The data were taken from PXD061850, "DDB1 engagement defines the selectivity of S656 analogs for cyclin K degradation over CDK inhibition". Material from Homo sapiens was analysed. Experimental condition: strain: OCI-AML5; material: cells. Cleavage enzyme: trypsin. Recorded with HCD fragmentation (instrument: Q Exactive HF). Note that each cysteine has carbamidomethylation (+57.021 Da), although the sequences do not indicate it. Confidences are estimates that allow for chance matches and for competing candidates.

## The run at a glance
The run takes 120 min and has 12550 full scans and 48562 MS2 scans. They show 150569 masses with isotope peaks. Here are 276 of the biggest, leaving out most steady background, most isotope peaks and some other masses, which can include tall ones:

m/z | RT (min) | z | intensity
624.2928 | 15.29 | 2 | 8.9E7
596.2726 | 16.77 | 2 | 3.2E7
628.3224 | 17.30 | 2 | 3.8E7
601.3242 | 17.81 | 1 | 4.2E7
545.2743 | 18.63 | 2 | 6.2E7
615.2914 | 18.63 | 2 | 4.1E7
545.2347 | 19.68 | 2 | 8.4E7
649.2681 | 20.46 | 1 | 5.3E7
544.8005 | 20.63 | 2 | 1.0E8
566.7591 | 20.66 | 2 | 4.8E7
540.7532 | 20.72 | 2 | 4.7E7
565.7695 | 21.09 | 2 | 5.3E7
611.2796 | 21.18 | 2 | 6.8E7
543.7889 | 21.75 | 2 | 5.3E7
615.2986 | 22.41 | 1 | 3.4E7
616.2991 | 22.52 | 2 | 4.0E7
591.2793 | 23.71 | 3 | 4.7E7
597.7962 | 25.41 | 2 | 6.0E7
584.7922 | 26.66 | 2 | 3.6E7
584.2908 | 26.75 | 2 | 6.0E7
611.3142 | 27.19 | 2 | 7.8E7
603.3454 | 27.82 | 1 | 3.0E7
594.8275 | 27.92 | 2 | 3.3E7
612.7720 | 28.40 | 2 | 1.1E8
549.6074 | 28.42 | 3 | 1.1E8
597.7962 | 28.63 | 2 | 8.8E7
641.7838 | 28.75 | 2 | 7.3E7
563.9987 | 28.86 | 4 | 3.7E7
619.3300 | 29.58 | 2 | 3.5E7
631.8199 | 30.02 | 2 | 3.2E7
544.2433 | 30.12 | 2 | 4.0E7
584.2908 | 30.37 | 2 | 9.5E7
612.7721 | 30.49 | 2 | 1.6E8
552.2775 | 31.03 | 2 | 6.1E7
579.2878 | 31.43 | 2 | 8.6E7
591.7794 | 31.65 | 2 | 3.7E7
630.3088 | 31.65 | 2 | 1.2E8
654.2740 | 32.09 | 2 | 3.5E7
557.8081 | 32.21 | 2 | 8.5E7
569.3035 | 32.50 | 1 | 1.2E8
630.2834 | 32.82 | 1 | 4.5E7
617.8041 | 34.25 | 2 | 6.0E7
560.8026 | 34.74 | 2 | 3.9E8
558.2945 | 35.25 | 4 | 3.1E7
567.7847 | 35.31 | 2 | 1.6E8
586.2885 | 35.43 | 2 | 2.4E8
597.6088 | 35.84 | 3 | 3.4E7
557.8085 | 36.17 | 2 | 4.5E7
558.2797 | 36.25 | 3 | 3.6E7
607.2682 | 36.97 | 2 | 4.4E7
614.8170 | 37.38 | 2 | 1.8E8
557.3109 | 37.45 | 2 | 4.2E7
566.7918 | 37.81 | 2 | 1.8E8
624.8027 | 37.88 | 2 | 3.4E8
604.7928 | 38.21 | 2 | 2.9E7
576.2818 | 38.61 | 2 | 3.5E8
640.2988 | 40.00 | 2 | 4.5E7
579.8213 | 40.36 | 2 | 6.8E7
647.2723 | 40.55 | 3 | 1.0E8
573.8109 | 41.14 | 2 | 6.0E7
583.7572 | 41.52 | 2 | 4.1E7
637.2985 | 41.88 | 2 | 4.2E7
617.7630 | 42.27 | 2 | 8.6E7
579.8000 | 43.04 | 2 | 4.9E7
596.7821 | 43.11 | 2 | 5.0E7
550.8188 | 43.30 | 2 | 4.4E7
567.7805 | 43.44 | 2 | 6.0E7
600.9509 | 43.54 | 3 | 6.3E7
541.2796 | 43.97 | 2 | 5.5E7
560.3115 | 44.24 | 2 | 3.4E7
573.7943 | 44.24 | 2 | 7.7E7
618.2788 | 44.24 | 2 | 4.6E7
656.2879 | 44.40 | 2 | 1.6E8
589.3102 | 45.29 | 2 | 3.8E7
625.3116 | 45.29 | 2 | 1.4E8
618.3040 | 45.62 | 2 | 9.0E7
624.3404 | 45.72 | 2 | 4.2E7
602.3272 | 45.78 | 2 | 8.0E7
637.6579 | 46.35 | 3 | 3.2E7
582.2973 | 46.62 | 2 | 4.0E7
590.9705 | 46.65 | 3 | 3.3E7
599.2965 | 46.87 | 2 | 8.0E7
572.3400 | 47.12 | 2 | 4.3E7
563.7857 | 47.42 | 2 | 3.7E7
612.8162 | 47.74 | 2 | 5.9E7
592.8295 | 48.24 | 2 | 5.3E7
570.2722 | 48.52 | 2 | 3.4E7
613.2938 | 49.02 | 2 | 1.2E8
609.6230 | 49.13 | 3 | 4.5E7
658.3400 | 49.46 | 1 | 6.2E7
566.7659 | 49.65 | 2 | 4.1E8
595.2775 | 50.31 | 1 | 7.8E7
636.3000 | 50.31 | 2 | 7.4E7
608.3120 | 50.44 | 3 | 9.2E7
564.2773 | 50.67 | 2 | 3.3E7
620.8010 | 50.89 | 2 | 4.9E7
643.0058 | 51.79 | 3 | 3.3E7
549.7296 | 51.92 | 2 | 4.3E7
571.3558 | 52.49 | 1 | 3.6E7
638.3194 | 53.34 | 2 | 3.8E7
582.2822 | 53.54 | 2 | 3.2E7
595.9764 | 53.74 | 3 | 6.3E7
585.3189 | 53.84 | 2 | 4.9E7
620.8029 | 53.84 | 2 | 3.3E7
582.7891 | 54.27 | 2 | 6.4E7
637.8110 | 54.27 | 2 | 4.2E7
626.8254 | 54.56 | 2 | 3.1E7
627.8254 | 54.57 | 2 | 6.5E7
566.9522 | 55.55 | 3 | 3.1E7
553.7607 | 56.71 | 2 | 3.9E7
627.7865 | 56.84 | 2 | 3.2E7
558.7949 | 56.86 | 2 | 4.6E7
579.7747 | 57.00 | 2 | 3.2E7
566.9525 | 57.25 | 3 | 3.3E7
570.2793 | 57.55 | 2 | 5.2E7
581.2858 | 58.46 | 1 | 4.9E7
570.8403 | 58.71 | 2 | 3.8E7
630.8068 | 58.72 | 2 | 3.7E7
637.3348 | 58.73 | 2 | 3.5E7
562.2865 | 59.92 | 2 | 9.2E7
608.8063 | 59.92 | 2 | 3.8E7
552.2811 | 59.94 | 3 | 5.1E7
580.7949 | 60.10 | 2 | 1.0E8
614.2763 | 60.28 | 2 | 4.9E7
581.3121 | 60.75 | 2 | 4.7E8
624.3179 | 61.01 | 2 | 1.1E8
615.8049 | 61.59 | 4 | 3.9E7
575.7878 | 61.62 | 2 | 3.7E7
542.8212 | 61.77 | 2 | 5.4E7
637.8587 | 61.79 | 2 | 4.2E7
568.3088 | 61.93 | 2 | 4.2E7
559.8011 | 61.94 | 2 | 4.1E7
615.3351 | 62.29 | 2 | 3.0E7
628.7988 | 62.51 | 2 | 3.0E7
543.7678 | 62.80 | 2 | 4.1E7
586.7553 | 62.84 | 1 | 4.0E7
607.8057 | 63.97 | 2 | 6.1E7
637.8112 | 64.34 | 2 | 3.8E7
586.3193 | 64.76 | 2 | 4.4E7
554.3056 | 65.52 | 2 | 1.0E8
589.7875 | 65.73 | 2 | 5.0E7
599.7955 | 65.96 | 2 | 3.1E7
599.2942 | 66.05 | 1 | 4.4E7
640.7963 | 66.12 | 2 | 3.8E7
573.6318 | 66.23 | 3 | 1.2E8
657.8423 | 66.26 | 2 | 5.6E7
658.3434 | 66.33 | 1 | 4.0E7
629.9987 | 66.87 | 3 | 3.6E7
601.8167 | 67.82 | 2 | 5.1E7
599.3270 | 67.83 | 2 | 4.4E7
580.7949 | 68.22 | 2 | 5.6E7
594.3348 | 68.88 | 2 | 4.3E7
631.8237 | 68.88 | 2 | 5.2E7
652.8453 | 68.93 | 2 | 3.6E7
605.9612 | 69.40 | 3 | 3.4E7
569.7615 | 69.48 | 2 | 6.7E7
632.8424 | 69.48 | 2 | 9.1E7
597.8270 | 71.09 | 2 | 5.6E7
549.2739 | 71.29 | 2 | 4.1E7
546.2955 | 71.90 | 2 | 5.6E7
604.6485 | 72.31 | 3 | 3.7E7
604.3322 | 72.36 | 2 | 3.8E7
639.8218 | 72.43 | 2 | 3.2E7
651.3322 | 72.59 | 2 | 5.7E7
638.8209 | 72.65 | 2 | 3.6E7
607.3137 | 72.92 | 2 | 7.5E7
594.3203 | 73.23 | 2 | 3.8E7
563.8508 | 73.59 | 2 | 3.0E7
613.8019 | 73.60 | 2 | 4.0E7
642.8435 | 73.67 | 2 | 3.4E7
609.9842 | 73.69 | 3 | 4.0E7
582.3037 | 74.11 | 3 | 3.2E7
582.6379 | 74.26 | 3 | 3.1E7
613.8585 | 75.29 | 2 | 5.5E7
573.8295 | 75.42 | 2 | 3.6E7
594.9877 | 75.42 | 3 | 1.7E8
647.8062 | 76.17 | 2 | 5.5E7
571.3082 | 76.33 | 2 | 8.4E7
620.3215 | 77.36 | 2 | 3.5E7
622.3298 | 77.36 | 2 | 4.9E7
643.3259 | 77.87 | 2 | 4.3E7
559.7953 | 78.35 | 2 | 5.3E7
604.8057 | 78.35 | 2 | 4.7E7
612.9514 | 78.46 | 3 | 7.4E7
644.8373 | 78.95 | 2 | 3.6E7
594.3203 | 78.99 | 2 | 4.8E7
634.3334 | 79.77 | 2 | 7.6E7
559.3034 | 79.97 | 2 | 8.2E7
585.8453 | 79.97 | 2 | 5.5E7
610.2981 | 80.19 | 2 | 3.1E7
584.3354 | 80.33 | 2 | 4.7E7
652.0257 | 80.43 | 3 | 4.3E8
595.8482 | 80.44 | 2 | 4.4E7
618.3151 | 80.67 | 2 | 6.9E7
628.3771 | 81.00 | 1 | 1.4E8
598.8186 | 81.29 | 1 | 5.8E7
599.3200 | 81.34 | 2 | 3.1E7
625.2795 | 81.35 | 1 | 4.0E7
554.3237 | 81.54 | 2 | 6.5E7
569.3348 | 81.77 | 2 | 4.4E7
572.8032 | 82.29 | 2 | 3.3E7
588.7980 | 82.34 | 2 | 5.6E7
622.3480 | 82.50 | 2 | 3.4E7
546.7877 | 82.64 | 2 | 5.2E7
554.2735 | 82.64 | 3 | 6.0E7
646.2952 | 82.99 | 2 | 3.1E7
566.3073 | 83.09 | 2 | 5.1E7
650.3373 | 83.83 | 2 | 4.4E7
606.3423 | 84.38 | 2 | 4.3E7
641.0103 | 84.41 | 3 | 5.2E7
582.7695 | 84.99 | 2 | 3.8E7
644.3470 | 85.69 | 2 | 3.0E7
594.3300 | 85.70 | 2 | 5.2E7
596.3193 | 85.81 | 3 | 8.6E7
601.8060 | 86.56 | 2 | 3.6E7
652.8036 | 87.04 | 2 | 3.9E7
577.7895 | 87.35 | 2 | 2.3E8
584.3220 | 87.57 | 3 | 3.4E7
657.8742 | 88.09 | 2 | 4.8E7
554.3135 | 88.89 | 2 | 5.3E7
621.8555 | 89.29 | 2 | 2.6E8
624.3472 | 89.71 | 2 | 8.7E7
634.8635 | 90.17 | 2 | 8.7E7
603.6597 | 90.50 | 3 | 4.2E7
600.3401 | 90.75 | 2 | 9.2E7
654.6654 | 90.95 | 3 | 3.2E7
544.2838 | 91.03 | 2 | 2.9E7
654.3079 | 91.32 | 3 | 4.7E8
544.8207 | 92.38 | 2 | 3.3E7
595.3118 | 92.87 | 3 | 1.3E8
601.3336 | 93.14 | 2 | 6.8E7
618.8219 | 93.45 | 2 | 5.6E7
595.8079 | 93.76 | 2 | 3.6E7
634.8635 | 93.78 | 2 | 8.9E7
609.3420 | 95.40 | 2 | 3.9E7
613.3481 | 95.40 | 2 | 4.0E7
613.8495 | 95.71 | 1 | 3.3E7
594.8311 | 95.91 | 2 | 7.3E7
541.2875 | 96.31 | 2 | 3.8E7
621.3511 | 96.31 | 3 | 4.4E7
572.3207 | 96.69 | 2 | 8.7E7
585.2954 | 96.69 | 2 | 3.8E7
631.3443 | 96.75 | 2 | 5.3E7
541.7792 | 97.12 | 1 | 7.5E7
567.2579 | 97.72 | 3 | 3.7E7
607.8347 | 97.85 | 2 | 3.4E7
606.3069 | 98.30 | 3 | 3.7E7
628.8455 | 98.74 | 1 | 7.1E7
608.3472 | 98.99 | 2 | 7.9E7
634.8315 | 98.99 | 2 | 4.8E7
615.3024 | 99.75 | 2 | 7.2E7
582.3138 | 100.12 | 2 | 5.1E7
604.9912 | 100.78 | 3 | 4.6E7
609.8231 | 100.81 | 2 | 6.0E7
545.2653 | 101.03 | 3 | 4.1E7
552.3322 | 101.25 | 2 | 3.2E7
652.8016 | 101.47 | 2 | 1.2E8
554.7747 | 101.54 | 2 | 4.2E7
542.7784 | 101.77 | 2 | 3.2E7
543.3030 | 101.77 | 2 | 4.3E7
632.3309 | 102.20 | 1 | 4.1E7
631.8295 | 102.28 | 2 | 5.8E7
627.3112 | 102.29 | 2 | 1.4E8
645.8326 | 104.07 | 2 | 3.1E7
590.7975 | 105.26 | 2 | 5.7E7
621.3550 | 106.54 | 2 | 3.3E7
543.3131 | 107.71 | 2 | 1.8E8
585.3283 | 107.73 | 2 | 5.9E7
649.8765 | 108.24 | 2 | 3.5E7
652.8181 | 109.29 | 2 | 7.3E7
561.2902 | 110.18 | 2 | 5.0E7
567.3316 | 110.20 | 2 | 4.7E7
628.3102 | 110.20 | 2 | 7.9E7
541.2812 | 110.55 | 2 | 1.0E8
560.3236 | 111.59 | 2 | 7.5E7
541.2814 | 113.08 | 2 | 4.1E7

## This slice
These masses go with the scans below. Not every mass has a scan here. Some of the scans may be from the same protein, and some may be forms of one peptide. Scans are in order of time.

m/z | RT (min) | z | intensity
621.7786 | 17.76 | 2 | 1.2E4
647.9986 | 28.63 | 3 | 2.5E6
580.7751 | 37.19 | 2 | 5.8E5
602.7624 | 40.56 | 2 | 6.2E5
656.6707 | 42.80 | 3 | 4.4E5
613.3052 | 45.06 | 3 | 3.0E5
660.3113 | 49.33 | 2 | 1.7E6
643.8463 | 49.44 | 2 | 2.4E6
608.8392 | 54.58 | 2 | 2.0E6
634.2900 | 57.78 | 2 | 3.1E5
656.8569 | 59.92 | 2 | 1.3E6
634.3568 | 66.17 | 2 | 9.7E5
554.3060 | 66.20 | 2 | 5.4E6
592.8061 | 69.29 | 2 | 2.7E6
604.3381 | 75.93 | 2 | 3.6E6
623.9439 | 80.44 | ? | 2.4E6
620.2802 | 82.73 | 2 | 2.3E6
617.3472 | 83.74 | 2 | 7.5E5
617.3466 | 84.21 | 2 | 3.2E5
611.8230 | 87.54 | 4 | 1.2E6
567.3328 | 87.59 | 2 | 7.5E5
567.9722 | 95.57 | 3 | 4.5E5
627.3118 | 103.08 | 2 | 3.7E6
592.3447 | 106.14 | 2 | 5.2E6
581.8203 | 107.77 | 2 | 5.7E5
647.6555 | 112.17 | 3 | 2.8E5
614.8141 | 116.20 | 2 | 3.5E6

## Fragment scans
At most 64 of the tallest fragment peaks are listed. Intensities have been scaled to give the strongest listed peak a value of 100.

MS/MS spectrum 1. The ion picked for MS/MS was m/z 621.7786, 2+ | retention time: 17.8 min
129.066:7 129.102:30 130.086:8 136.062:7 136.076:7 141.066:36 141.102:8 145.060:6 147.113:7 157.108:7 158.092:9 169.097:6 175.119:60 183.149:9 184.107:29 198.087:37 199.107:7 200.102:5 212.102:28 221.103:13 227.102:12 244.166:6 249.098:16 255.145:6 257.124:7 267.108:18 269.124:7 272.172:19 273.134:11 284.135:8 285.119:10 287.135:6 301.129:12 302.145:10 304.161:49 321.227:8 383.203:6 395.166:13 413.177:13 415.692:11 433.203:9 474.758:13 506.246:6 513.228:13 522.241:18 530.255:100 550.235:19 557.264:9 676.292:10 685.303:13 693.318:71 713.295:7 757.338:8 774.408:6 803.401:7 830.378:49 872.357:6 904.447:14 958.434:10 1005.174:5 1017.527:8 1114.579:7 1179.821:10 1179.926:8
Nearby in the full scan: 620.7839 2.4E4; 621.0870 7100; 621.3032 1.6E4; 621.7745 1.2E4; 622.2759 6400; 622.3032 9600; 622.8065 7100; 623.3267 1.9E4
Plausible peptides:
1. [+26.0157]-GGGSQHYPEER: 0.90
Source protein: SAFB-like transcription modulator (SLTM, Q9NWH9)
Peaks accounted for:
530.255 y4
693.318 y5
175.119 y1
304.161 y2
830.378 y6
198.087 b3
141.066 b2
550.235 b6
267.108 b4-H2O
522.241 a6
685.303 a7
513.228 y4-NH3
395.166 b5-H2O
413.177 b5
227.102 internal PE
301.129 internal HY
415.692 y6²⁺
273.134 internal HY-CO
958.434 y7
285.119 b4
676.292 y5-NH3
433.203 y3
158.092 y1-NH3
257.124 a4
713.295 b7
199.107 internal PE-CO
136.076 imm(Y)
157.108 y1-H2O
145.060 internal GS
287.135 y2-NH3

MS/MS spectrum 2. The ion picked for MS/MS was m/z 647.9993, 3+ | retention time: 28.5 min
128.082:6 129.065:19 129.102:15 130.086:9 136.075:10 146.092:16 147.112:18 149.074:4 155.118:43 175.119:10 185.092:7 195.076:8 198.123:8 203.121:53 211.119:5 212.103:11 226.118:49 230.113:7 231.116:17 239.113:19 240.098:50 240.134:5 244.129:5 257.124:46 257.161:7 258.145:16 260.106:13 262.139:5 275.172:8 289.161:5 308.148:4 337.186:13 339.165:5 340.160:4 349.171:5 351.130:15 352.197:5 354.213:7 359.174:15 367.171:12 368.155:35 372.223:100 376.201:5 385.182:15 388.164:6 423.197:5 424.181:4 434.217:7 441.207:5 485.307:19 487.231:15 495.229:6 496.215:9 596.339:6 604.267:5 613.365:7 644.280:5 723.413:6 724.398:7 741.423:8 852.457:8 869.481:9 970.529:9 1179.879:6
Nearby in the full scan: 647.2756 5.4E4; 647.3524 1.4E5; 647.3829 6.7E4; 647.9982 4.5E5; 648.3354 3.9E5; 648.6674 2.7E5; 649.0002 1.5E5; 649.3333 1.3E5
Plausible peptides:
1. VMQQQQQTTQQQLPQK: 0.99
Source protein: Splicing factor 3A subunit 1 (SF3A1, Q15459)
Peaks accounted for:
372.223 y3
203.121 a2
485.307 y4
147.112 y1
231.116 b2
258.145 y2-NH3
487.231 b4
359.174 b3
129.102 y1-H2O
385.182 internal QQQ
869.481 y7
130.086 y1-NH3
970.529 y8
852.457 y7-NH3
741.423 y6
275.172 y2
354.213 y3-H2O
257.161 y2-H2O
724.398 y6-NH3
613.365 y5
596.339 y5-NH3
388.164 internal MQQ

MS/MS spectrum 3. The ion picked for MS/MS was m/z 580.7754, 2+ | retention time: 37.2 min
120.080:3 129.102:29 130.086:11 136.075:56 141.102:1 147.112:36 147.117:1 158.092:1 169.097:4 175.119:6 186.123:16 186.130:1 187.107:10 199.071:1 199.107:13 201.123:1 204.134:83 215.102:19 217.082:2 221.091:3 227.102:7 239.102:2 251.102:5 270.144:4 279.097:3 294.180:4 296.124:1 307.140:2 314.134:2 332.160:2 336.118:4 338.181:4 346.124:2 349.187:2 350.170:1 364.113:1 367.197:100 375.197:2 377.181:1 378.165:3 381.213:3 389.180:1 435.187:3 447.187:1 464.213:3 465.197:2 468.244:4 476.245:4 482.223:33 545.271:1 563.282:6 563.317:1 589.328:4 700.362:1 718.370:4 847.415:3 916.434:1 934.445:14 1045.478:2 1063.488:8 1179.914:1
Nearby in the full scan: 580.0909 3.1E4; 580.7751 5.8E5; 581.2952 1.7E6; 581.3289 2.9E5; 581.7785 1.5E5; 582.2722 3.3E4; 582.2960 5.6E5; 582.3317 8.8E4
Plausible peptides:
1. PESEELTAER: 0.90
Source protein: Protein disulfide-isomerase (P4HB, P07237)
Peaks accounted for:
934.445 y8
199.107 a2
1063.488 y9
227.102 b2
175.119 y1
718.370 y6
589.328 y5
476.245 y4
847.415 y7
1045.478 y9-H2O
375.197 y3
314.134 b3
700.362 y6-H2O
158.092 y1-NH3
916.434 y8-H2O
296.124 b3-H2O

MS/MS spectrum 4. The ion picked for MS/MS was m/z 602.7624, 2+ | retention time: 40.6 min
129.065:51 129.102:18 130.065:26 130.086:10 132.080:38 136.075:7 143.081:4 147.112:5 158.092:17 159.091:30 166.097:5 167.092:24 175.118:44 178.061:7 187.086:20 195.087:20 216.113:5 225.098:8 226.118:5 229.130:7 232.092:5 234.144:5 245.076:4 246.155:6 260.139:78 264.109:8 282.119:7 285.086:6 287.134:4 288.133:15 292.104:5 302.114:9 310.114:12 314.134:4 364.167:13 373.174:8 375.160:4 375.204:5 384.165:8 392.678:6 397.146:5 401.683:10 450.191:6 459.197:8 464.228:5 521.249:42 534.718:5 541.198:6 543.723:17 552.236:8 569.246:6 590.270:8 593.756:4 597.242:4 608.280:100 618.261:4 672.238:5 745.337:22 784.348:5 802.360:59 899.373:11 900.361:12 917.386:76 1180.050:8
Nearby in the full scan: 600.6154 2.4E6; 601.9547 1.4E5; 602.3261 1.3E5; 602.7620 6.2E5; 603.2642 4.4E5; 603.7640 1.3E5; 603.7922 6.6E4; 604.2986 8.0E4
Plausible peptides:
1. TWDGHSGSMAR: 0.99
Source protein: Splicing factor 3A subunit 1 (SF3A1, Q15459)
Peaks accounted for:
608.280 y6
260.139 a2
917.386 y9
802.360 y8
175.118 y1
521.249 y5
159.091 imm(W)
167.092 internal GH-CO
745.337 y7
195.087 internal GH
543.723 y10-NH3²⁺
158.092 y1-NH3
288.133 b2
364.167 y7-H2O²⁺
900.361 y9-NH3
310.114 internal DGH
899.373 y9-H2O
401.683 y8²⁺
302.114 internal WD
225.098 internal HS
264.109 internal GHS-H2O
459.197 y9²⁺
373.174 y7²⁺
590.270 y6-H2O
552.236 y10²⁺
229.130 y2-NH3
282.119 internal GHS
450.191 y9-H2O²⁺
392.678 y8-H2O²⁺
569.246 a5
246.155 y2
784.348 y8-H2O
464.228 y4
232.092 internal SGS
397.146 internal DGHS
593.756 p-H2O²⁺
597.242 b5

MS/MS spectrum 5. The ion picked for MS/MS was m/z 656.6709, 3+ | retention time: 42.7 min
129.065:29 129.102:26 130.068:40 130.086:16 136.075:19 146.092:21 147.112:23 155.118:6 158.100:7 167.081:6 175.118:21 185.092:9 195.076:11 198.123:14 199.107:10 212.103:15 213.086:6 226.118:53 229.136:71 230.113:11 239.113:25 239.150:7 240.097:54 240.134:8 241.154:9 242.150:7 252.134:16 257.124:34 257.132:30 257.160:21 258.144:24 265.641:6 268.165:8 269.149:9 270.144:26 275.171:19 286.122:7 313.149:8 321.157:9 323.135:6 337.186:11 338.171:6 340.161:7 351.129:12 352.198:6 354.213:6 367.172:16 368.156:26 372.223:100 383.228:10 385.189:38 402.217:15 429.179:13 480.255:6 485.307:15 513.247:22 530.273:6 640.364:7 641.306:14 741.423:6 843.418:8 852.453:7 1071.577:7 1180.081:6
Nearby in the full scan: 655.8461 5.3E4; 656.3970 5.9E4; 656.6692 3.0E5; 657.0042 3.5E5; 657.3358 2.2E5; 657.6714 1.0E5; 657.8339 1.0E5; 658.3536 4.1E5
Compared with scan 2, the neutral mass is about 26.01 Da heavier. Recurring here: scan 2's y1, y2, y3, y4 and y6. Shifted by that mass: scan 2's b2 to 257.132, b3 to 385.189, b4 to 513.247.
Plausible peptides:
1. [+26.0157]-VMQQQQQTTQQQLPQK: 0.90
Source protein: Splicing factor 3A subunit 1 (SF3A1, Q15459)
Peaks accounted for:
372.223 y3
229.136 a2
385.189 b3
257.132 b2
129.102 y1-H2O
258.144 y2-NH3
147.112 y1
513.247 b4
257.160 y2-H2O
275.171 y2
130.086 y1-NH3
485.307 y4
641.306 b5
852.453 y7-NH3
1071.577 y9
354.213 y3-H2O
741.423 y6

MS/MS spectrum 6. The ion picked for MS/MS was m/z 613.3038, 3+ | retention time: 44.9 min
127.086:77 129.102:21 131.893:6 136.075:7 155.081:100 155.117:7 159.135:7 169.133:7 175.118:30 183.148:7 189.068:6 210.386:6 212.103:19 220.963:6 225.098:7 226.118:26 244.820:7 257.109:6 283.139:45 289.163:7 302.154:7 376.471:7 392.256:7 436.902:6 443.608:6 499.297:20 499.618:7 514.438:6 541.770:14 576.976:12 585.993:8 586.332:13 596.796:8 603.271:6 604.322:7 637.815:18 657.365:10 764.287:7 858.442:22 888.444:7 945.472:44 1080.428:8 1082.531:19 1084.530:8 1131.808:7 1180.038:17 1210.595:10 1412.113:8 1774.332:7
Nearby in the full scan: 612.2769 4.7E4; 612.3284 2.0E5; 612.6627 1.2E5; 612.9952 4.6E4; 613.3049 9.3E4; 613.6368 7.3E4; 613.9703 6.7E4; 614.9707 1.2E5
Plausible peptides:
1. [+26.0157]-AGAGMITQHSSNASPINR: 0.90
Source protein: SAFB-like transcription modulator (SLTM, Q9NWH9)
Peaks accounted for:
155.081 b2
127.086 a2
283.139 b4
945.472 y9
175.118 y1
226.118 b3
858.442 y8
499.297 y4
1082.531 y10
541.770 y10²⁺
586.332 y5
657.365 y6
1210.595 y11
596.796 y11-H2O²⁺
289.163 y2
302.154 internal GMI
225.098 internal HS
189.068 internal GM

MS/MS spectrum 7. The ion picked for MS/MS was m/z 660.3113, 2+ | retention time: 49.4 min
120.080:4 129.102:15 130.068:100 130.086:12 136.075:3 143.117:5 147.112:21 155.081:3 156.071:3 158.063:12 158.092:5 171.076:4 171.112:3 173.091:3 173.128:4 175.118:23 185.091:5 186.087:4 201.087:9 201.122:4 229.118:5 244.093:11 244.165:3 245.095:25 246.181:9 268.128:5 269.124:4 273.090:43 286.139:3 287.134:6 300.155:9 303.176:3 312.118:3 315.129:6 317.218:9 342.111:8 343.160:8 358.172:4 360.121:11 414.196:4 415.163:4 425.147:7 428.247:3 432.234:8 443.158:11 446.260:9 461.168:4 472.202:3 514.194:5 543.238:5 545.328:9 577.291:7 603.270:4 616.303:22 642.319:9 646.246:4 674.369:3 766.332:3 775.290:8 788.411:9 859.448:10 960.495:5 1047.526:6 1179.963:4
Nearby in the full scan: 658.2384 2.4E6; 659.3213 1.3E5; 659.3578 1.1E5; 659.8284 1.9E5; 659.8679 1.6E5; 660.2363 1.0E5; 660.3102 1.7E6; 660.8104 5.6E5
Plausible peptides:
1. [+26.0157]-MDSTANEVEAVK: 0.90
Source protein: Protein disulfide-isomerase (P4HB, P07237)
Peaks accounted for:
130.068 a1
273.090 b2
245.095 a2
147.112 y1
129.102 y1-H2O
130.086 y1-NH3
158.063 b1
443.158 b4-H2O
360.121 b3
244.093 internal NE
859.448 y8
300.155 internal VEA
317.218 y3
246.181 y2
788.411 y7
446.260 y4
545.328 y5
201.087 internal EA
775.290 b7
342.111 b3-H2O
343.160 internal NEV
315.129 internal ANE
1047.526 y10
287.134 internal TAN
158.092 internal AN-CO
229.118 internal EV
143.117 internal AV-CO
960.495 y9
514.194 b5-H2O
646.246 b6
186.087 internal AN
414.196 internal ANEV
461.168 b4
269.124 internal TAN-H2O
201.122 internal EV-CO
155.081 internal TA-H2O
171.112 internal AV
428.247 y4-H2O
173.091 internal TA
674.369 y6
472.202 internal NEVE

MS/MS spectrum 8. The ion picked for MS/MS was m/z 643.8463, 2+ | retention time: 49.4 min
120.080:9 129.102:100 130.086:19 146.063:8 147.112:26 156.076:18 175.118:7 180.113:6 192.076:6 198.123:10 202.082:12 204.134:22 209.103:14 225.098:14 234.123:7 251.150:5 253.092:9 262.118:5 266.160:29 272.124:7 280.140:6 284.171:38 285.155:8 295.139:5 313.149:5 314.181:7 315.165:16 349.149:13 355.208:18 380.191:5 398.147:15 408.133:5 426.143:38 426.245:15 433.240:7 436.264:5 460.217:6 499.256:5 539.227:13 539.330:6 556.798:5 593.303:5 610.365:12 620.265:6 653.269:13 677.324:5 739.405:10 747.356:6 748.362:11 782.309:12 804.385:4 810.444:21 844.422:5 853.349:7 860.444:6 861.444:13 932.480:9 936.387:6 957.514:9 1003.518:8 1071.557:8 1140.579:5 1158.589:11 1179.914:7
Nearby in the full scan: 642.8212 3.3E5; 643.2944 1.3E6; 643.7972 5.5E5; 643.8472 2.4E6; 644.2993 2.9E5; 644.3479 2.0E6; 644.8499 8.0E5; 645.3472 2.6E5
Plausible peptides:
1. KSNFAEALAAHK: 0.99
Source protein: Protein disulfide-isomerase (P4HB, P07237)
Peaks accounted for:
129.102 y1-H2O
284.171 y2
266.160 y2-H2O
147.112 y1
810.444 y8
130.086 y1-NH3
355.208 y3
426.245 y4
861.444 b8
349.149 internal SNF
610.365 y6
1158.589 y11
748.362 b7
198.123 b2-H2O
739.405 y7
932.480 b9
120.080 imm(F)
957.514 y9
1003.518 b10
1071.557 y10
272.124 internal AEA
460.217 b4-NH3
539.330 y5
280.140 internal AAH
677.324 b6
1140.579 b11
313.149 b3-NH3
844.422 b8-NH3

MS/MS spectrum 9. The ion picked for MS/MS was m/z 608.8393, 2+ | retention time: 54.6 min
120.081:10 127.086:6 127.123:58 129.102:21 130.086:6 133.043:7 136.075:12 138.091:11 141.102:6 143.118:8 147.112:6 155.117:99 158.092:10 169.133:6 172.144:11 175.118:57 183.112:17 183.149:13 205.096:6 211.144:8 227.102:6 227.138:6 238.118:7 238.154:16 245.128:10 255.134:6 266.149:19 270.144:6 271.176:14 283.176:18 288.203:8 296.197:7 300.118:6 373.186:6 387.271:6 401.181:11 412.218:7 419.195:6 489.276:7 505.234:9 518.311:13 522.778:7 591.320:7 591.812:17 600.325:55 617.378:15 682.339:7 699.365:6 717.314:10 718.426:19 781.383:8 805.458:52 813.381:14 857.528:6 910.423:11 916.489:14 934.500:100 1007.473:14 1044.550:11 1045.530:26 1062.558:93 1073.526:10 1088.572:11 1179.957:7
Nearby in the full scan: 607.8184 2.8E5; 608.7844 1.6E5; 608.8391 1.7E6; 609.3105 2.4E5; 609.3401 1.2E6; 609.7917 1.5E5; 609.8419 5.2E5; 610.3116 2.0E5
Plausible peptides:
1. [+26.0157]-KQESTVMVLR: 0.90
Source protein: Poly(U)-binding-splicing factor PUF60 (PUF60, Q9UHX1)
Peaks accounted for:
934.500 y8
155.117 b1
1062.558 y9
127.123 a1
175.118 y1
600.325 p-NH3²⁺
805.458 y7
1045.530 y9-NH3
266.149 b2-NH3
718.426 y6
283.176 b2
617.378 y5
916.489 y8-H2O
813.381 b7-NH3
271.176 y2-NH3
518.311 y4
1044.550 y9-H2O
158.092 y1-NH3
288.203 y2
682.339 b6-NH3
522.778 y9-H2O²⁺
412.218 b3
419.195 internal STVM
699.365 b6
387.271 y3

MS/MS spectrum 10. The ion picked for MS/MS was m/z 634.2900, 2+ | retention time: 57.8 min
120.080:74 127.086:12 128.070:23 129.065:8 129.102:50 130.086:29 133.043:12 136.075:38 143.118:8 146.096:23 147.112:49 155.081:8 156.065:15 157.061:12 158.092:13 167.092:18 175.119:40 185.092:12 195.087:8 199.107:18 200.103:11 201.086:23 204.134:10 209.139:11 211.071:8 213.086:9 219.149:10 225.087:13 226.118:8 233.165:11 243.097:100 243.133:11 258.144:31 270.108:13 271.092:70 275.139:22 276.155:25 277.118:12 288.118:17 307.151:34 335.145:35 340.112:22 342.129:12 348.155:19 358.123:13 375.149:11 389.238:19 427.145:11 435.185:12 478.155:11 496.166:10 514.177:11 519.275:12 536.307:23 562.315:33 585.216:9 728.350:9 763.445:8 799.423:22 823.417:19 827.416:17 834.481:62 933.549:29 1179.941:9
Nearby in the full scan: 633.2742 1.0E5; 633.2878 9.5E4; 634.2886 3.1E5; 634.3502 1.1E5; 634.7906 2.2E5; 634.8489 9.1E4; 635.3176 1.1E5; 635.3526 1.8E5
Plausible peptides:
1. [+26.0157]-EDSSSAEFLEK: 0.90
Source protein: Sorting nexin-1 (SNX1, Q13596)
Peaks accounted for:
243.097 a2
120.080 imm(F)
271.092 b2
129.102 y1-H2O
147.112 y1
258.144 y2-H2O
130.086 y1-NH3
276.155 y2
128.070 a1
536.307 y4
201.086 internal AE
340.112 b3-H2O
348.155 internal AEF
389.238 y3
823.417 y7
288.118 internal SAE
156.065 b1
270.108 internal SAE-H2O
358.123 b3
519.275 y4-NH3
435.185 internal SAEF
277.118 internal EF
514.177 b5-H2O
427.145 b4-H2O
375.149 internal SSAE
243.133 internal LE
585.216 b6-H2O

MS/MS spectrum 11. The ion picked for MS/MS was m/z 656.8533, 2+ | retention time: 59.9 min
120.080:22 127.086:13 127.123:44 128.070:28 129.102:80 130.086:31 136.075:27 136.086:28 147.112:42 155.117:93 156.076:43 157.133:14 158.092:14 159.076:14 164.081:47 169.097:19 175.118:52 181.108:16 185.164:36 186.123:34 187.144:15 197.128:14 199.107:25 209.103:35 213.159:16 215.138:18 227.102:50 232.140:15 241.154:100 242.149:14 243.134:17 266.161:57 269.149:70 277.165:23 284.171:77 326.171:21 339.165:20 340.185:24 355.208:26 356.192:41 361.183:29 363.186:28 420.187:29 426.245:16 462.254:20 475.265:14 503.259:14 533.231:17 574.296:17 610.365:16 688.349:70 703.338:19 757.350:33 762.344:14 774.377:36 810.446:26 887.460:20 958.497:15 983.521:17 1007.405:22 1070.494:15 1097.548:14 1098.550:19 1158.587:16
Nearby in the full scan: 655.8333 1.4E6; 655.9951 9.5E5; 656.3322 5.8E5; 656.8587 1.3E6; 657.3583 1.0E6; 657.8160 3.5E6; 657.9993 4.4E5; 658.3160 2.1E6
Against scan 8, the neutral mass is about 26.01 Da heavier. Shared peaks include that scan's y1, y2, y3, y4, y6, y8 and y11. Shifted by that mass: that scan's b6 to 703.338, b7 to 774.377, b8 to 887.460, b9 to 958.497.
Plausible peptides:
1. [+26.0157]-KSNFAEALAAHK: 0.75
Source protein: Protein disulfide-isomerase (P4HB, P07237), if the peptide is right
Peaks accounted for:
155.117 b1
129.102 y1-H2O
284.171 y2
266.161 y2-H2O
127.123 a1
147.112 y1
356.192 b3
774.377 b7
757.350 b7-NH3
130.086 y1-NH3
420.187 internal SNFA
810.446 y8
355.208 y3
120.080 imm(F)
887.460 b8
339.165 b3-NH3
703.338 b6
574.296 b5
426.245 y4
1158.587 y11
610.365 y6
958.497 b9
242.149 b2
475.265 a4
503.259 b4

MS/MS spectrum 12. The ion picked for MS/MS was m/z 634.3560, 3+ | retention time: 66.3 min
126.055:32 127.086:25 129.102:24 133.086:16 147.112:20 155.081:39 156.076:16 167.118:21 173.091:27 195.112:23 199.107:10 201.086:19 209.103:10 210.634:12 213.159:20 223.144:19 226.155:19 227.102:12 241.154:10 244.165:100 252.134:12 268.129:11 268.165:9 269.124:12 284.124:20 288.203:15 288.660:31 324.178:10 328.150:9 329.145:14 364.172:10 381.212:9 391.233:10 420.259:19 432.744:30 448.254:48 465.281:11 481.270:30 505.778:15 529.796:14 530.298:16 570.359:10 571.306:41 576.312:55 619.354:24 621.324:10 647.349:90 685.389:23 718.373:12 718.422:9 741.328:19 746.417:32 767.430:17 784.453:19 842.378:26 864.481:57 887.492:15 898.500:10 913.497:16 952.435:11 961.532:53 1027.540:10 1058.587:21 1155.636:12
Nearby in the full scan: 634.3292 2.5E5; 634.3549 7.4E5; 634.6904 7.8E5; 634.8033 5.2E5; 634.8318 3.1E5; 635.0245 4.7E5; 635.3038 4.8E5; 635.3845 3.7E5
Plausible peptides:
1. [+26.0157]-PAGPVQAVPPPPPVPTEPK: 0.90
Source protein: Splicing factor 3A subunit 1 (SF3A1, Q15459)
Peaks accounted for:
244.165 y2
647.349 b7
864.481 y8
576.312 b6
961.532 y9
448.254 b5
571.306 y5
155.081 internal GP
746.417 b8
432.744 y8²⁺
481.270 y9²⁺
127.086 internal GP-CO
619.354 a7
129.102 y1-H2O
195.112 b2
1058.587 y10
167.118 a2
147.112 y1
420.259 a5
226.155 y2-H2O
767.430 y7
530.298 y10²⁺ isotope
529.796 y10²⁺
1155.636 y11
252.134 b3
227.102 internal EP
391.233 internal VPPP
199.107 internal PT
621.324 internal PPVPTE
268.165 internal AVP
328.150 internal PTE
718.422 a8

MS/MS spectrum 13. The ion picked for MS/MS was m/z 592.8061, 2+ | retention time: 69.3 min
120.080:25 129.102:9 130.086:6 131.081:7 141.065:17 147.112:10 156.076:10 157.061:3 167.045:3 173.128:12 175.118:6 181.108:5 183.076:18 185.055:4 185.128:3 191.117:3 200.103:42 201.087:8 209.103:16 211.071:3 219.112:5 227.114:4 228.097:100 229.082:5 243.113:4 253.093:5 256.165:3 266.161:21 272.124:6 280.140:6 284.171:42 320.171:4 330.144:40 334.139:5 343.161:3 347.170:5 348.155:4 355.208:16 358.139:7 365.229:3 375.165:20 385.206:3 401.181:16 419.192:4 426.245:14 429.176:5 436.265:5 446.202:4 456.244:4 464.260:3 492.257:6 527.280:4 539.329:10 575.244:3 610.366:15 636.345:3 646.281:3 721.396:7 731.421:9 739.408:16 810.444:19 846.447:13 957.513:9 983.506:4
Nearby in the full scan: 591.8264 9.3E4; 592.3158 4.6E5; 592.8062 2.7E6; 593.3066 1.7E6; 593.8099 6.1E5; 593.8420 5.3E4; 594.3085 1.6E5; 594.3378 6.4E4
Compared with scan 8, the neutral mass is about 102.08 Da lighter. The peaks in common include that scan's y2, y3, y4, y5, y6, y7, y8 and y9. Moved by the same mass: that scan's b6 to 575.244 (b5 here), b7 to 646.281 (b6 here).
Plausible peptides:
1. [+26.0157]-SNFAEALAAHK: 0.80
Source protein: Protein disulfide-isomerase (P4HB, P07237), if the peptide is right
Peaks accounted for:
228.097 b2
200.103 a2
284.171 y2
330.144 internal FAE-H2O
120.080 imm(F)
266.161 y2-H2O
375.165 b3
810.444 y8
183.076 internal AE-H2O
355.208 y3
209.103 internal AH
739.408 y7
610.366 y6
426.245 y4
539.329 y5
147.112 y1
129.102 y1-H2O
957.513 y9
201.087 internal AE
358.139 b3-NH3
721.396 y7-H2O
280.140 internal AAH
272.124 internal AEA
130.086 y1-NH3
181.108 internal AH-CO
429.176 b4-NH3
219.112 internal FA
347.170 a3
446.202 b4
348.155 internal FAE
527.280 y10-H2O²⁺
419.192 internal FAEA
575.244 b5
185.128 internal AL
256.165 internal ALA
646.281 b6
191.117 internal FA-CO
211.071 b2-NH3
385.206 internal AEAL

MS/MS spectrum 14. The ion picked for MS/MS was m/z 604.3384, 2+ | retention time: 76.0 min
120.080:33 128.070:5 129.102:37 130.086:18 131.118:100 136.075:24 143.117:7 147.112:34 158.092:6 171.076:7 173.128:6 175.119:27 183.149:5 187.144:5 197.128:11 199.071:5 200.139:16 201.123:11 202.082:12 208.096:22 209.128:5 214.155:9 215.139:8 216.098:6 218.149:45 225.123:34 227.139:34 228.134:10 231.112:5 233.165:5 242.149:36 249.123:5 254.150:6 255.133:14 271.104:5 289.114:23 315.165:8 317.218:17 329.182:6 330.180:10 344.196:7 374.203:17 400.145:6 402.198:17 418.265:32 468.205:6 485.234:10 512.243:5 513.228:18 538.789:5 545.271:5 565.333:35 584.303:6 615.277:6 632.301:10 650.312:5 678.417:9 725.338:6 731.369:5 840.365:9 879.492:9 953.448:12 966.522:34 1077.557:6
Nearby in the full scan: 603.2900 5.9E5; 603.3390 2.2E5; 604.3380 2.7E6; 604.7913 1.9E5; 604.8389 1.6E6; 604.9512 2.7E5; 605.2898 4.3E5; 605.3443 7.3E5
Plausible peptides:
1. LQSSNIFTVAK: 0.99
Source protein: AP-1 complex subunit beta-1 (AP1B1, Q10567)
Peaks accounted for:
218.149 y2
129.102 y1-H2O
242.149 b2
565.333 y5
147.112 y1
966.522 y9
225.123 b2-NH3
120.080 imm(F)
418.265 y4
289.114 internal SSN
513.228 b5-NH3
130.086 y1-NH3
402.198 internal SSNI
317.218 y3
200.139 y2-H2O
202.082 internal SN
201.123 y2-NH3
228.134 internal NI
879.492 y8
214.155 a2
678.417 y6
315.165 internal SNI
1077.557 y10-NH3
329.182 b3
216.098 internal QS
271.104 internal SSN-H2O
512.243 b5-H2O
538.789 y10-H2O²⁺
249.123 internal FT
231.112 internal FT-H2O

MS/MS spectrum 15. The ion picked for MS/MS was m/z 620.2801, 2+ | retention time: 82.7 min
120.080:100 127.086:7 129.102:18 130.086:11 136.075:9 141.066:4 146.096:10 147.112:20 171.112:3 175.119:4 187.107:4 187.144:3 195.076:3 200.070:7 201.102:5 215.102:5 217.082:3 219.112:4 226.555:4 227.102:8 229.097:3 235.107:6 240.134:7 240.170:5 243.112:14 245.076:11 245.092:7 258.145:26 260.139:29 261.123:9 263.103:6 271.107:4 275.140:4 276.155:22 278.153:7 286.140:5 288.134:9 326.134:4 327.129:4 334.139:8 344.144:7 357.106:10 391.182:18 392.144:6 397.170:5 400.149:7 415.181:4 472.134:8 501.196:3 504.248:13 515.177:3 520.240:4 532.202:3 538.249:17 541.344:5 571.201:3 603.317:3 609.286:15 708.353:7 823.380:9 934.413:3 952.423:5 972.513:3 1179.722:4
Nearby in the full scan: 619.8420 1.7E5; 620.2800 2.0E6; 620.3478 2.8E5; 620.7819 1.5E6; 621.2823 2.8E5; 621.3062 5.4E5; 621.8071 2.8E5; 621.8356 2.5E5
Plausible peptides:
1. [+26.0157]-NFEDVAFDEK: 0.80
Source protein: Protein disulfide-isomerase (P4HB, P07237), if the peptide is right
Peaks accounted for:
120.080 imm(F)
260.139 a2
258.145 y2-H2O
276.155 y2
147.112 y1
129.102 y1-H2O
391.182 y3
538.249 y4
609.286 y5
245.076 internal ED
130.086 y1-NH3
823.380 y7
288.134 b2
334.139 internal AFD
344.144 internal EDV
708.353 y6
400.149 b3-NH3
263.103 internal FD
392.144 internal FED
235.107 internal FD-CO
952.423 y8
215.102 internal DV
286.140 internal DVA
415.181 internal EDVA
187.107 internal DV-CO
141.066 b1
219.112 internal AF
271.107 b2-NH3
520.240 y4-H2O
326.134 internal EDV-H2O
934.413 y8-H2O
217.082 internal ED-CO
532.202 b4
515.177 b4-NH3
171.112 internal VA

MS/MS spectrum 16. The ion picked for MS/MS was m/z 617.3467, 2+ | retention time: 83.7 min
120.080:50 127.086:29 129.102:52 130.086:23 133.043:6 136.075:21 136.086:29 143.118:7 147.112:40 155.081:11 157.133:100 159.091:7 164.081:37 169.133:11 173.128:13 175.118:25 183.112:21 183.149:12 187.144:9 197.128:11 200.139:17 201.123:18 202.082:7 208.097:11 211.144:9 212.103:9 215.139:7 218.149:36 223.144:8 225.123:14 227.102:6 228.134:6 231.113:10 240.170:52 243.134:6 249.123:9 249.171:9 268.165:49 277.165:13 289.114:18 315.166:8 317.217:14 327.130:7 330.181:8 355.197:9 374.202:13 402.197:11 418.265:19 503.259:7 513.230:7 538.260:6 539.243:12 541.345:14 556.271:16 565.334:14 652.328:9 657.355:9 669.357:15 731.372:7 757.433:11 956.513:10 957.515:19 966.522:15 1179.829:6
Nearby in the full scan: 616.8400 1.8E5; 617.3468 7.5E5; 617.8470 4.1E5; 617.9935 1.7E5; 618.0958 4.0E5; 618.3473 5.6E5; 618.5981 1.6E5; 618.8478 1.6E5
Compared with scan 14, the neutral mass is about 26.02 Da heavier. Shared peaks include that scan's y1, y2, y3, y4, y5 and y9. Moved by the same mass: scan 14's b2 to 268.165, b3 to 355.197.
Plausible peptides:
1. [+26.0157]-LQSSNIFTVAK: 0.90
Source protein: AP-1 complex subunit beta-1 (AP1B1, Q10567)
Peaks accounted for:
129.102 y1-H2O
240.170 a2
120.080 imm(F)
268.165 b2
147.112 y1
218.149 y2
130.086 y1-NH3
418.265 y4
201.123 y2-NH3
289.114 internal SSN
200.139 y2-H2O
556.271 b5
966.522 y9
669.357 b6
565.334 y5
317.217 y3
539.243 b5-NH3
402.197 internal SSNI
652.328 b6-NH3
355.197 b3
315.166 internal SNI
538.260 b5-H2O

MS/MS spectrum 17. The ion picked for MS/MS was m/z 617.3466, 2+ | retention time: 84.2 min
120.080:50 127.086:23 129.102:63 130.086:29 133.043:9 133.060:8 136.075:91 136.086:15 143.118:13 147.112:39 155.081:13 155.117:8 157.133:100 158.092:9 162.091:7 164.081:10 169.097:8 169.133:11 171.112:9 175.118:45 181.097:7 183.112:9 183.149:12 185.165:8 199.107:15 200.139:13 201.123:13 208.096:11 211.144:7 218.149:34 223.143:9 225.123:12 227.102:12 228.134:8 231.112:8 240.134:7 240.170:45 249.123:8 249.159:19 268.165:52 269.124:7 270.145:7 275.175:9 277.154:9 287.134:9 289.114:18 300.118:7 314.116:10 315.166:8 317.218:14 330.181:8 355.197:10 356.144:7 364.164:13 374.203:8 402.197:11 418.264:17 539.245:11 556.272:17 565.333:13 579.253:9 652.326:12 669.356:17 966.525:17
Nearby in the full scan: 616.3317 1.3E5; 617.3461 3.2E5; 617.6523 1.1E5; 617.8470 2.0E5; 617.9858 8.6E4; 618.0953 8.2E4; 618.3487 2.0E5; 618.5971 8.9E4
The same precursor as scan 16 and at about the same time. Recurring here: scan 16's b5, b6, y1, y2, y3, y4, y5 and y9.
Plausible peptides:
1. [+26.0157]-LQSSNIFTVAK: 0.90
Source protein: AP-1 complex subunit beta-1 (AP1B1, Q10567)
Peaks accounted for:
129.102 y1-H2O
268.165 b2
120.080 imm(F)
240.170 a2
147.112 y1
218.149 y2
130.086 y1-NH3
289.114 internal SSN
966.525 y9
418.264 y4
556.272 b5
669.356 b6
317.218 y3
201.123 y2-NH3
565.333 y5
200.139 y2-H2O
652.326 b6-NH3
539.245 b5-NH3
402.197 internal SSNI
355.197 b3
315.166 internal SNI

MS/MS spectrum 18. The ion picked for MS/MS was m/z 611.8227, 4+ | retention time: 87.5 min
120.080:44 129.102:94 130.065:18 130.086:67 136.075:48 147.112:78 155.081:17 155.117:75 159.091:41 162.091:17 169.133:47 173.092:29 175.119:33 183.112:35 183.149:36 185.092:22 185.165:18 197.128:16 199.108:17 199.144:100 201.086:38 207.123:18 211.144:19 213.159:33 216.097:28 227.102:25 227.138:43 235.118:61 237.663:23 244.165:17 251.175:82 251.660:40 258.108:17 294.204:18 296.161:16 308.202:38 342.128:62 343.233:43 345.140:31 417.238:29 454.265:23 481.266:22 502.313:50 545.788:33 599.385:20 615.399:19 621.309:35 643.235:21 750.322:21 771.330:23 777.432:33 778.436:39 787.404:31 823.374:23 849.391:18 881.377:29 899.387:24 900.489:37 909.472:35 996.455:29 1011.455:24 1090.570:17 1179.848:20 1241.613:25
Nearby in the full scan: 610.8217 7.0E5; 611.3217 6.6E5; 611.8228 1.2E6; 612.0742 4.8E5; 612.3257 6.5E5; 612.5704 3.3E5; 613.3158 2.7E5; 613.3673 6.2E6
Plausible peptides:
1. [+26.0157]-IKPHLMSQELPEDWDKQPVK: 0.85
Source protein: Protein disulfide-isomerase (P4HB, P07237)
Peaks accounted for:
129.102 y1-H2O
251.175 b2-NH3
147.112 y1
130.086 y1-NH3
342.128 internal PED
502.313 b4
343.233 y3
159.091 imm(W)
251.660 b4²⁺
308.202 b5²⁺
900.489 y7
621.309 y10²⁺
545.788 b9²⁺
345.140 internal SQE
417.238 b7²⁺
1241.613 y10
771.330 internal PEDWDK
454.265 y4-NH3
481.266 b8²⁺
643.235 internal PEDWD
599.385 y5
615.399 b5
1090.570 b9

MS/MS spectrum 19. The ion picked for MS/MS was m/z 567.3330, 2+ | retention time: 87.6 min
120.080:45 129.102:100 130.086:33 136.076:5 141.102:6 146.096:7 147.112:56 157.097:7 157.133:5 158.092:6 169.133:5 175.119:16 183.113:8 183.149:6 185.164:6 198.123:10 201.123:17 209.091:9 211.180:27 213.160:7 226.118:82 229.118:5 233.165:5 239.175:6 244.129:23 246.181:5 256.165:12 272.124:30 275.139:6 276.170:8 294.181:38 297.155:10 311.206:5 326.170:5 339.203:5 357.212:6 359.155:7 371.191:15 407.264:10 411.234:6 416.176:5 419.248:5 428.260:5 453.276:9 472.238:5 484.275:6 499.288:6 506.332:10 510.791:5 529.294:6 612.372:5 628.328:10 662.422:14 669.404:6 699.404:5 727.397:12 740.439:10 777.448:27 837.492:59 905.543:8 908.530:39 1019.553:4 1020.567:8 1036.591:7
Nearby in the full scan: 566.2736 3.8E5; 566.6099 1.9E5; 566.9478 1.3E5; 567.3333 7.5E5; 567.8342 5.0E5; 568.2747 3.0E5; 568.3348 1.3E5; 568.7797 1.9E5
Plausible peptides:
1. LDKDGVVLFK: 0.99
Source protein: Protein disulfide-isomerase (P4HB, P07237)
Peaks accounted for:
129.102 y1-H2O
147.112 y1
120.080 imm(F)
294.181 y2
130.086 y1-NH3
272.124 internal DGV
777.448 y7
201.123 a2
371.191 internal DGVV
662.422 y6
256.165 internal GVV
727.397 b7
407.264 y3
506.332 y4
628.328 b6
453.276 y8²⁺
276.170 y2-H2O
1020.567 y9
905.543 y8
359.155 internal DKD
357.212 b3
472.238 b4
416.176 internal DKDG
699.404 a7
339.203 b3-H2O
510.791 y9²⁺
229.118 b2

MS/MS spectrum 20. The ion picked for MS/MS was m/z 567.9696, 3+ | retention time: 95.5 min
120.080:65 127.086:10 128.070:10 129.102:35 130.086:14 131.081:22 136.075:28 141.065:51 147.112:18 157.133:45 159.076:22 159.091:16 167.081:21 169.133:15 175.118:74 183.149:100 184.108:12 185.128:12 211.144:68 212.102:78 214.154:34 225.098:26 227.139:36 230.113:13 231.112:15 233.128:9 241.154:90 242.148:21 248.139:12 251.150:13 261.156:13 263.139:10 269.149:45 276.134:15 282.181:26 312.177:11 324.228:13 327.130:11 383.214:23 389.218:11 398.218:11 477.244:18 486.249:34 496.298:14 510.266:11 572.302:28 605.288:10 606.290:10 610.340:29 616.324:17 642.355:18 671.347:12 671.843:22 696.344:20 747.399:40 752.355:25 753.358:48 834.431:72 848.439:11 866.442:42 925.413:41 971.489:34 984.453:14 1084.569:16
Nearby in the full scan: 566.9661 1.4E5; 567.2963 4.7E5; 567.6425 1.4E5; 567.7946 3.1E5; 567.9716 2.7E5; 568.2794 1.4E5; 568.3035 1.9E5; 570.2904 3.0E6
Plausible peptides:
1. GTAIQFLHSHNIAHR: 0.99
Source protein: MAP kinase-activated protein kinase 3 (MAPKAPK3, Q16644)
Peaks accounted for:
212.102 b3-H2O
175.118 y1
834.431 y7
120.080 imm(F)
141.065 b2-H2O
747.399 y6
971.489 y8
486.249 y8²⁺
610.340 y5
383.214 y3
131.081 a2
159.076 b2
671.843 y11-NH3²⁺
477.244 y8-H2O²⁺
616.324 y10²⁺
1084.569 y9
496.298 y4
230.113 b3
671.347 y11-H2O²⁺
312.177 y2
398.218 internal FLH
389.218 internal IQF

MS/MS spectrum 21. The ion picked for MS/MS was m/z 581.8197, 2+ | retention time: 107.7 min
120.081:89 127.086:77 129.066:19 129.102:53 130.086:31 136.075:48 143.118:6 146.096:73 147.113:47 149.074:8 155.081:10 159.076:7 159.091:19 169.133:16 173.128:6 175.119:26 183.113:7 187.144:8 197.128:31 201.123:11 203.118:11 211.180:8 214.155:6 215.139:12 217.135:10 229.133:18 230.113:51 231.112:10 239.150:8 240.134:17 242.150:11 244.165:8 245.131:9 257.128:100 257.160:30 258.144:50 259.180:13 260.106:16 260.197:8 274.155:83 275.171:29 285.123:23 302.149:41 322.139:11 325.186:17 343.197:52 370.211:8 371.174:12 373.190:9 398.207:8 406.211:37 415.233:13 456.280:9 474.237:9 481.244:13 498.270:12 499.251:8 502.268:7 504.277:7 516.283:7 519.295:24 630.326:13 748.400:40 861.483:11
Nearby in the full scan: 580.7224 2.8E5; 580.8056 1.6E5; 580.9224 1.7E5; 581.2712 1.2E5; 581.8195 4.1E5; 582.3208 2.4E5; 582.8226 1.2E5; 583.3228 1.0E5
Plausible peptides:
1. [+26.0157]-QFLTQLMQK: 0.90
Source protein: Splicing factor 3A subunit 1 (SF3A1, Q15459)
Peaks accounted for:
120.081 imm(F)
274.155 a2
127.086 a1
129.102 y1-H2O
343.197 internal LTQ
230.113 internal TQ
258.144 y2-NH3
147.113 y1
302.149 b2
748.400 y6
406.211 y3
130.086 y1-NH3
197.128 internal LT-H2O
257.160 y2-H2O
275.171 y2
519.295 y4
285.123 b2-NH3
325.186 internal LTQ-H2O
260.106 internal MQ
415.233 b3
630.326 y5-NH3
498.270 b4-H2O
215.139 internal LT
861.483 y7
242.150 internal QL
155.081 b1
217.135 internal LM-CO
373.190 internal QLM
456.280 internal LTQL
245.131 internal LM
474.237 internal TQLM
499.251 b4-NH3
398.207 b3-NH3
187.144 internal LT-CO
516.283 b4
502.268 y4-NH3
214.155 internal QL-CO

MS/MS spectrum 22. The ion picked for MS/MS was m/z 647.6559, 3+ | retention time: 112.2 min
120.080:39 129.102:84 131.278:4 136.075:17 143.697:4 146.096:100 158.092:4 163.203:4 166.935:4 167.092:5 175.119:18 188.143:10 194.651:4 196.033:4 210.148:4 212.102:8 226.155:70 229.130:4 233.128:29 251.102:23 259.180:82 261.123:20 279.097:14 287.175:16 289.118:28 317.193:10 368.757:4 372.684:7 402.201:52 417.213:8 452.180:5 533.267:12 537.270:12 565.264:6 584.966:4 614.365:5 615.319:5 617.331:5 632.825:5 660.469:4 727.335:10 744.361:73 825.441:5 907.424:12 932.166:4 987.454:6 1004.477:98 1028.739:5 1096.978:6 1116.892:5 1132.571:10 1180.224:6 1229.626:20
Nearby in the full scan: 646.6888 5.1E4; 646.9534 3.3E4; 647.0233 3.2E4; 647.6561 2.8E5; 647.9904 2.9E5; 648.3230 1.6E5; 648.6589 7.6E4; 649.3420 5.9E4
Plausible peptides:
1. [+26.0157]-LFDYFPKPYPNSEAAR: 0.90
Source protein: Cytochrome c1, heme protein, mitochondrial (CYC1, P08574)
Peaks accounted for:
1004.477 y9
259.180 a2
744.361 y7
226.155 internal PK
402.201 b3
120.080 imm(F)
233.128 internal PY-CO
251.102 internal DY-CO
261.123 internal PY
1229.626 y11
175.119 y1
136.075 imm(Y)
287.175 b2
279.097 internal DY
907.424 y8
533.267 y5
537.270 a4
317.193 y3
727.335 y7-NH3
1132.571 y10
212.102 internal PN
372.684 y7²⁺
987.454 y9-NH3
565.264 b4
615.319 y11²⁺
229.130 y2-NH3
158.092 y1-NH3

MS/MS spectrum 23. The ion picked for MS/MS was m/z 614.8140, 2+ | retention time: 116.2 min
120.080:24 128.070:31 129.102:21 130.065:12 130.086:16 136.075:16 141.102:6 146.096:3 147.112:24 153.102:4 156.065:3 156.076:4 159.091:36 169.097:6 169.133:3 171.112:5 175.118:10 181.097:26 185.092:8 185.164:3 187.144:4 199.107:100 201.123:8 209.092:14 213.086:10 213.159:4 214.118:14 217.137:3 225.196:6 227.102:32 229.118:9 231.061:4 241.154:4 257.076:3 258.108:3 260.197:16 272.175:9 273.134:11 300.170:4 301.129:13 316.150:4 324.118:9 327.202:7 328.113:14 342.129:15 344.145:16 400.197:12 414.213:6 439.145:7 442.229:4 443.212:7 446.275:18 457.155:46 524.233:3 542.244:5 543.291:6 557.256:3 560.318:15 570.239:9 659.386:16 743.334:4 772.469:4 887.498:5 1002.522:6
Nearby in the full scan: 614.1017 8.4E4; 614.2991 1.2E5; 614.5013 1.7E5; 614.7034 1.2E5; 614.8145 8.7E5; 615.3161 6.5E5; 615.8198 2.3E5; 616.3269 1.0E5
Plausible peptides:
1. [+26.0157]-EADDIVNWLK: 0.90
Source protein: Protein disulfide-isomerase (P4HB, P07237)
Peaks accounted for:
199.107 a2
457.155 b4
159.091 imm(W)
227.102 b2
128.070 a1
147.112 y1
129.102 y1-H2O
446.275 y3
130.086 y1-NH3
260.197 y2
659.386 y5
344.145 internal DDI
560.318 y4
342.129 b3
209.092 b2-H2O
214.118 internal VN
301.129 internal NW
400.197 internal VNW
273.134 internal NW-CO
570.239 b5
324.118 b3-H2O
272.175 internal WL-CO
229.118 internal DI
201.123 internal DI-CO
439.145 b4-H2O
443.212 internal DDIV
327.202 internal IVN
414.213 internal NWL
1002.522 y8
543.291 y4-NH3
887.498 y7
542.244 a5
231.061 internal DD
213.159 internal IV
772.469 y6
300.170 internal WL
442.229 internal DIVN
185.164 internal IV-CO
156.065 b1

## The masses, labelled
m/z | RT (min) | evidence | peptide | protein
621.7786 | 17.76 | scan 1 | [+26.0157]-GGGSQHYPEER | SLTM
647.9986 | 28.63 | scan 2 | VMQQQQQTTQQQLPQK | SF3A1
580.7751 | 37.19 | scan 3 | PESEELTAER | P4HB
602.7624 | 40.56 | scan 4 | TWDGHSGSMAR | SF3A1
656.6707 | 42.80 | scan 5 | [+26.0157]-VMQQQQQTTQQQLPQK | SF3A1
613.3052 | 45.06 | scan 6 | [+26.0157]-AGAGMITQHSSNASPINR | SLTM
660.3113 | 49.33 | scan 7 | [+26.0157]-MDSTANEVEAVK | P4HB
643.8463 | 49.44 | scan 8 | KSNFAEALAAHK | P4HB
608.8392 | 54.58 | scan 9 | [+26.0157]-KQESTVMVLR | PUF60
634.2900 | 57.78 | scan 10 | [+26.0157]-EDSSSAEFLEK | SNX1
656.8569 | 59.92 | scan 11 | [+26.0157]-KSNFAEALAAHK (uncertain) | P4HB, if the peptide is right
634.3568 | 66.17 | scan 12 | [+26.0157]-PAGPVQAVPPPPPVPTEPK | SF3A1
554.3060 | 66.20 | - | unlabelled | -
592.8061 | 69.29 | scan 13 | [+26.0157]-SNFAEALAAHK (uncertain) | P4HB, if the peptide is right
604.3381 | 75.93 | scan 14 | LQSSNIFTVAK | AP1B1
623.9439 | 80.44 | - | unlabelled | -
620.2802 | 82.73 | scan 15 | [+26.0157]-NFEDVAFDEK (uncertain) | P4HB, if the peptide is right
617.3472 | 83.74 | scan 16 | [+26.0157]-LQSSNIFTVAK | AP1B1
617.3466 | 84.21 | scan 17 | [+26.0157]-LQSSNIFTVAK | AP1B1
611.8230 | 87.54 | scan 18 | [+26.0157]-IKPHLMSQELPEDWDKQPVK | P4HB
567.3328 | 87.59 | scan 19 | LDKDGVVLFK | P4HB
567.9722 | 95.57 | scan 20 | GTAIQFLHSHNIAHR | MAPKAPK3
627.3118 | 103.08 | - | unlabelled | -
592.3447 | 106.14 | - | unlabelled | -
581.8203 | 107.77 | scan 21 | [+26.0157]-QFLTQLMQK | SF3A1
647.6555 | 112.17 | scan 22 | [+26.0157]-LFDYFPKPYPNSEAAR | CYC1
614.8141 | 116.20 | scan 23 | [+26.0157]-EADDIVNWLK | P4HB

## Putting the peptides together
- Scans 1 and 6: 2 peptides of SAFB-like transcription modulator (SLTM, Q9NWH9). These scans cover residues 941-951 and 989-1006 of its 1034 residues.
- Scans 2, 4, 5, 12 and 21: 4 peptides of Splicing factor 3A subunit 1 (SF3A1, Q15459). These scans cover residues 2-20, 116-131, 180-188 and 501-511 of its 793 residues.
- Scans 3, 7, 8, 18, 19 and 23: 6 peptides of Protein disulfide-isomerase (P4HB, P07237). These scans cover residues 31-42, 121-130, 198-207, 329-338, 351-370 and 425-436 of its 508 residues. Scans 11, 13 and 15 may belong here too.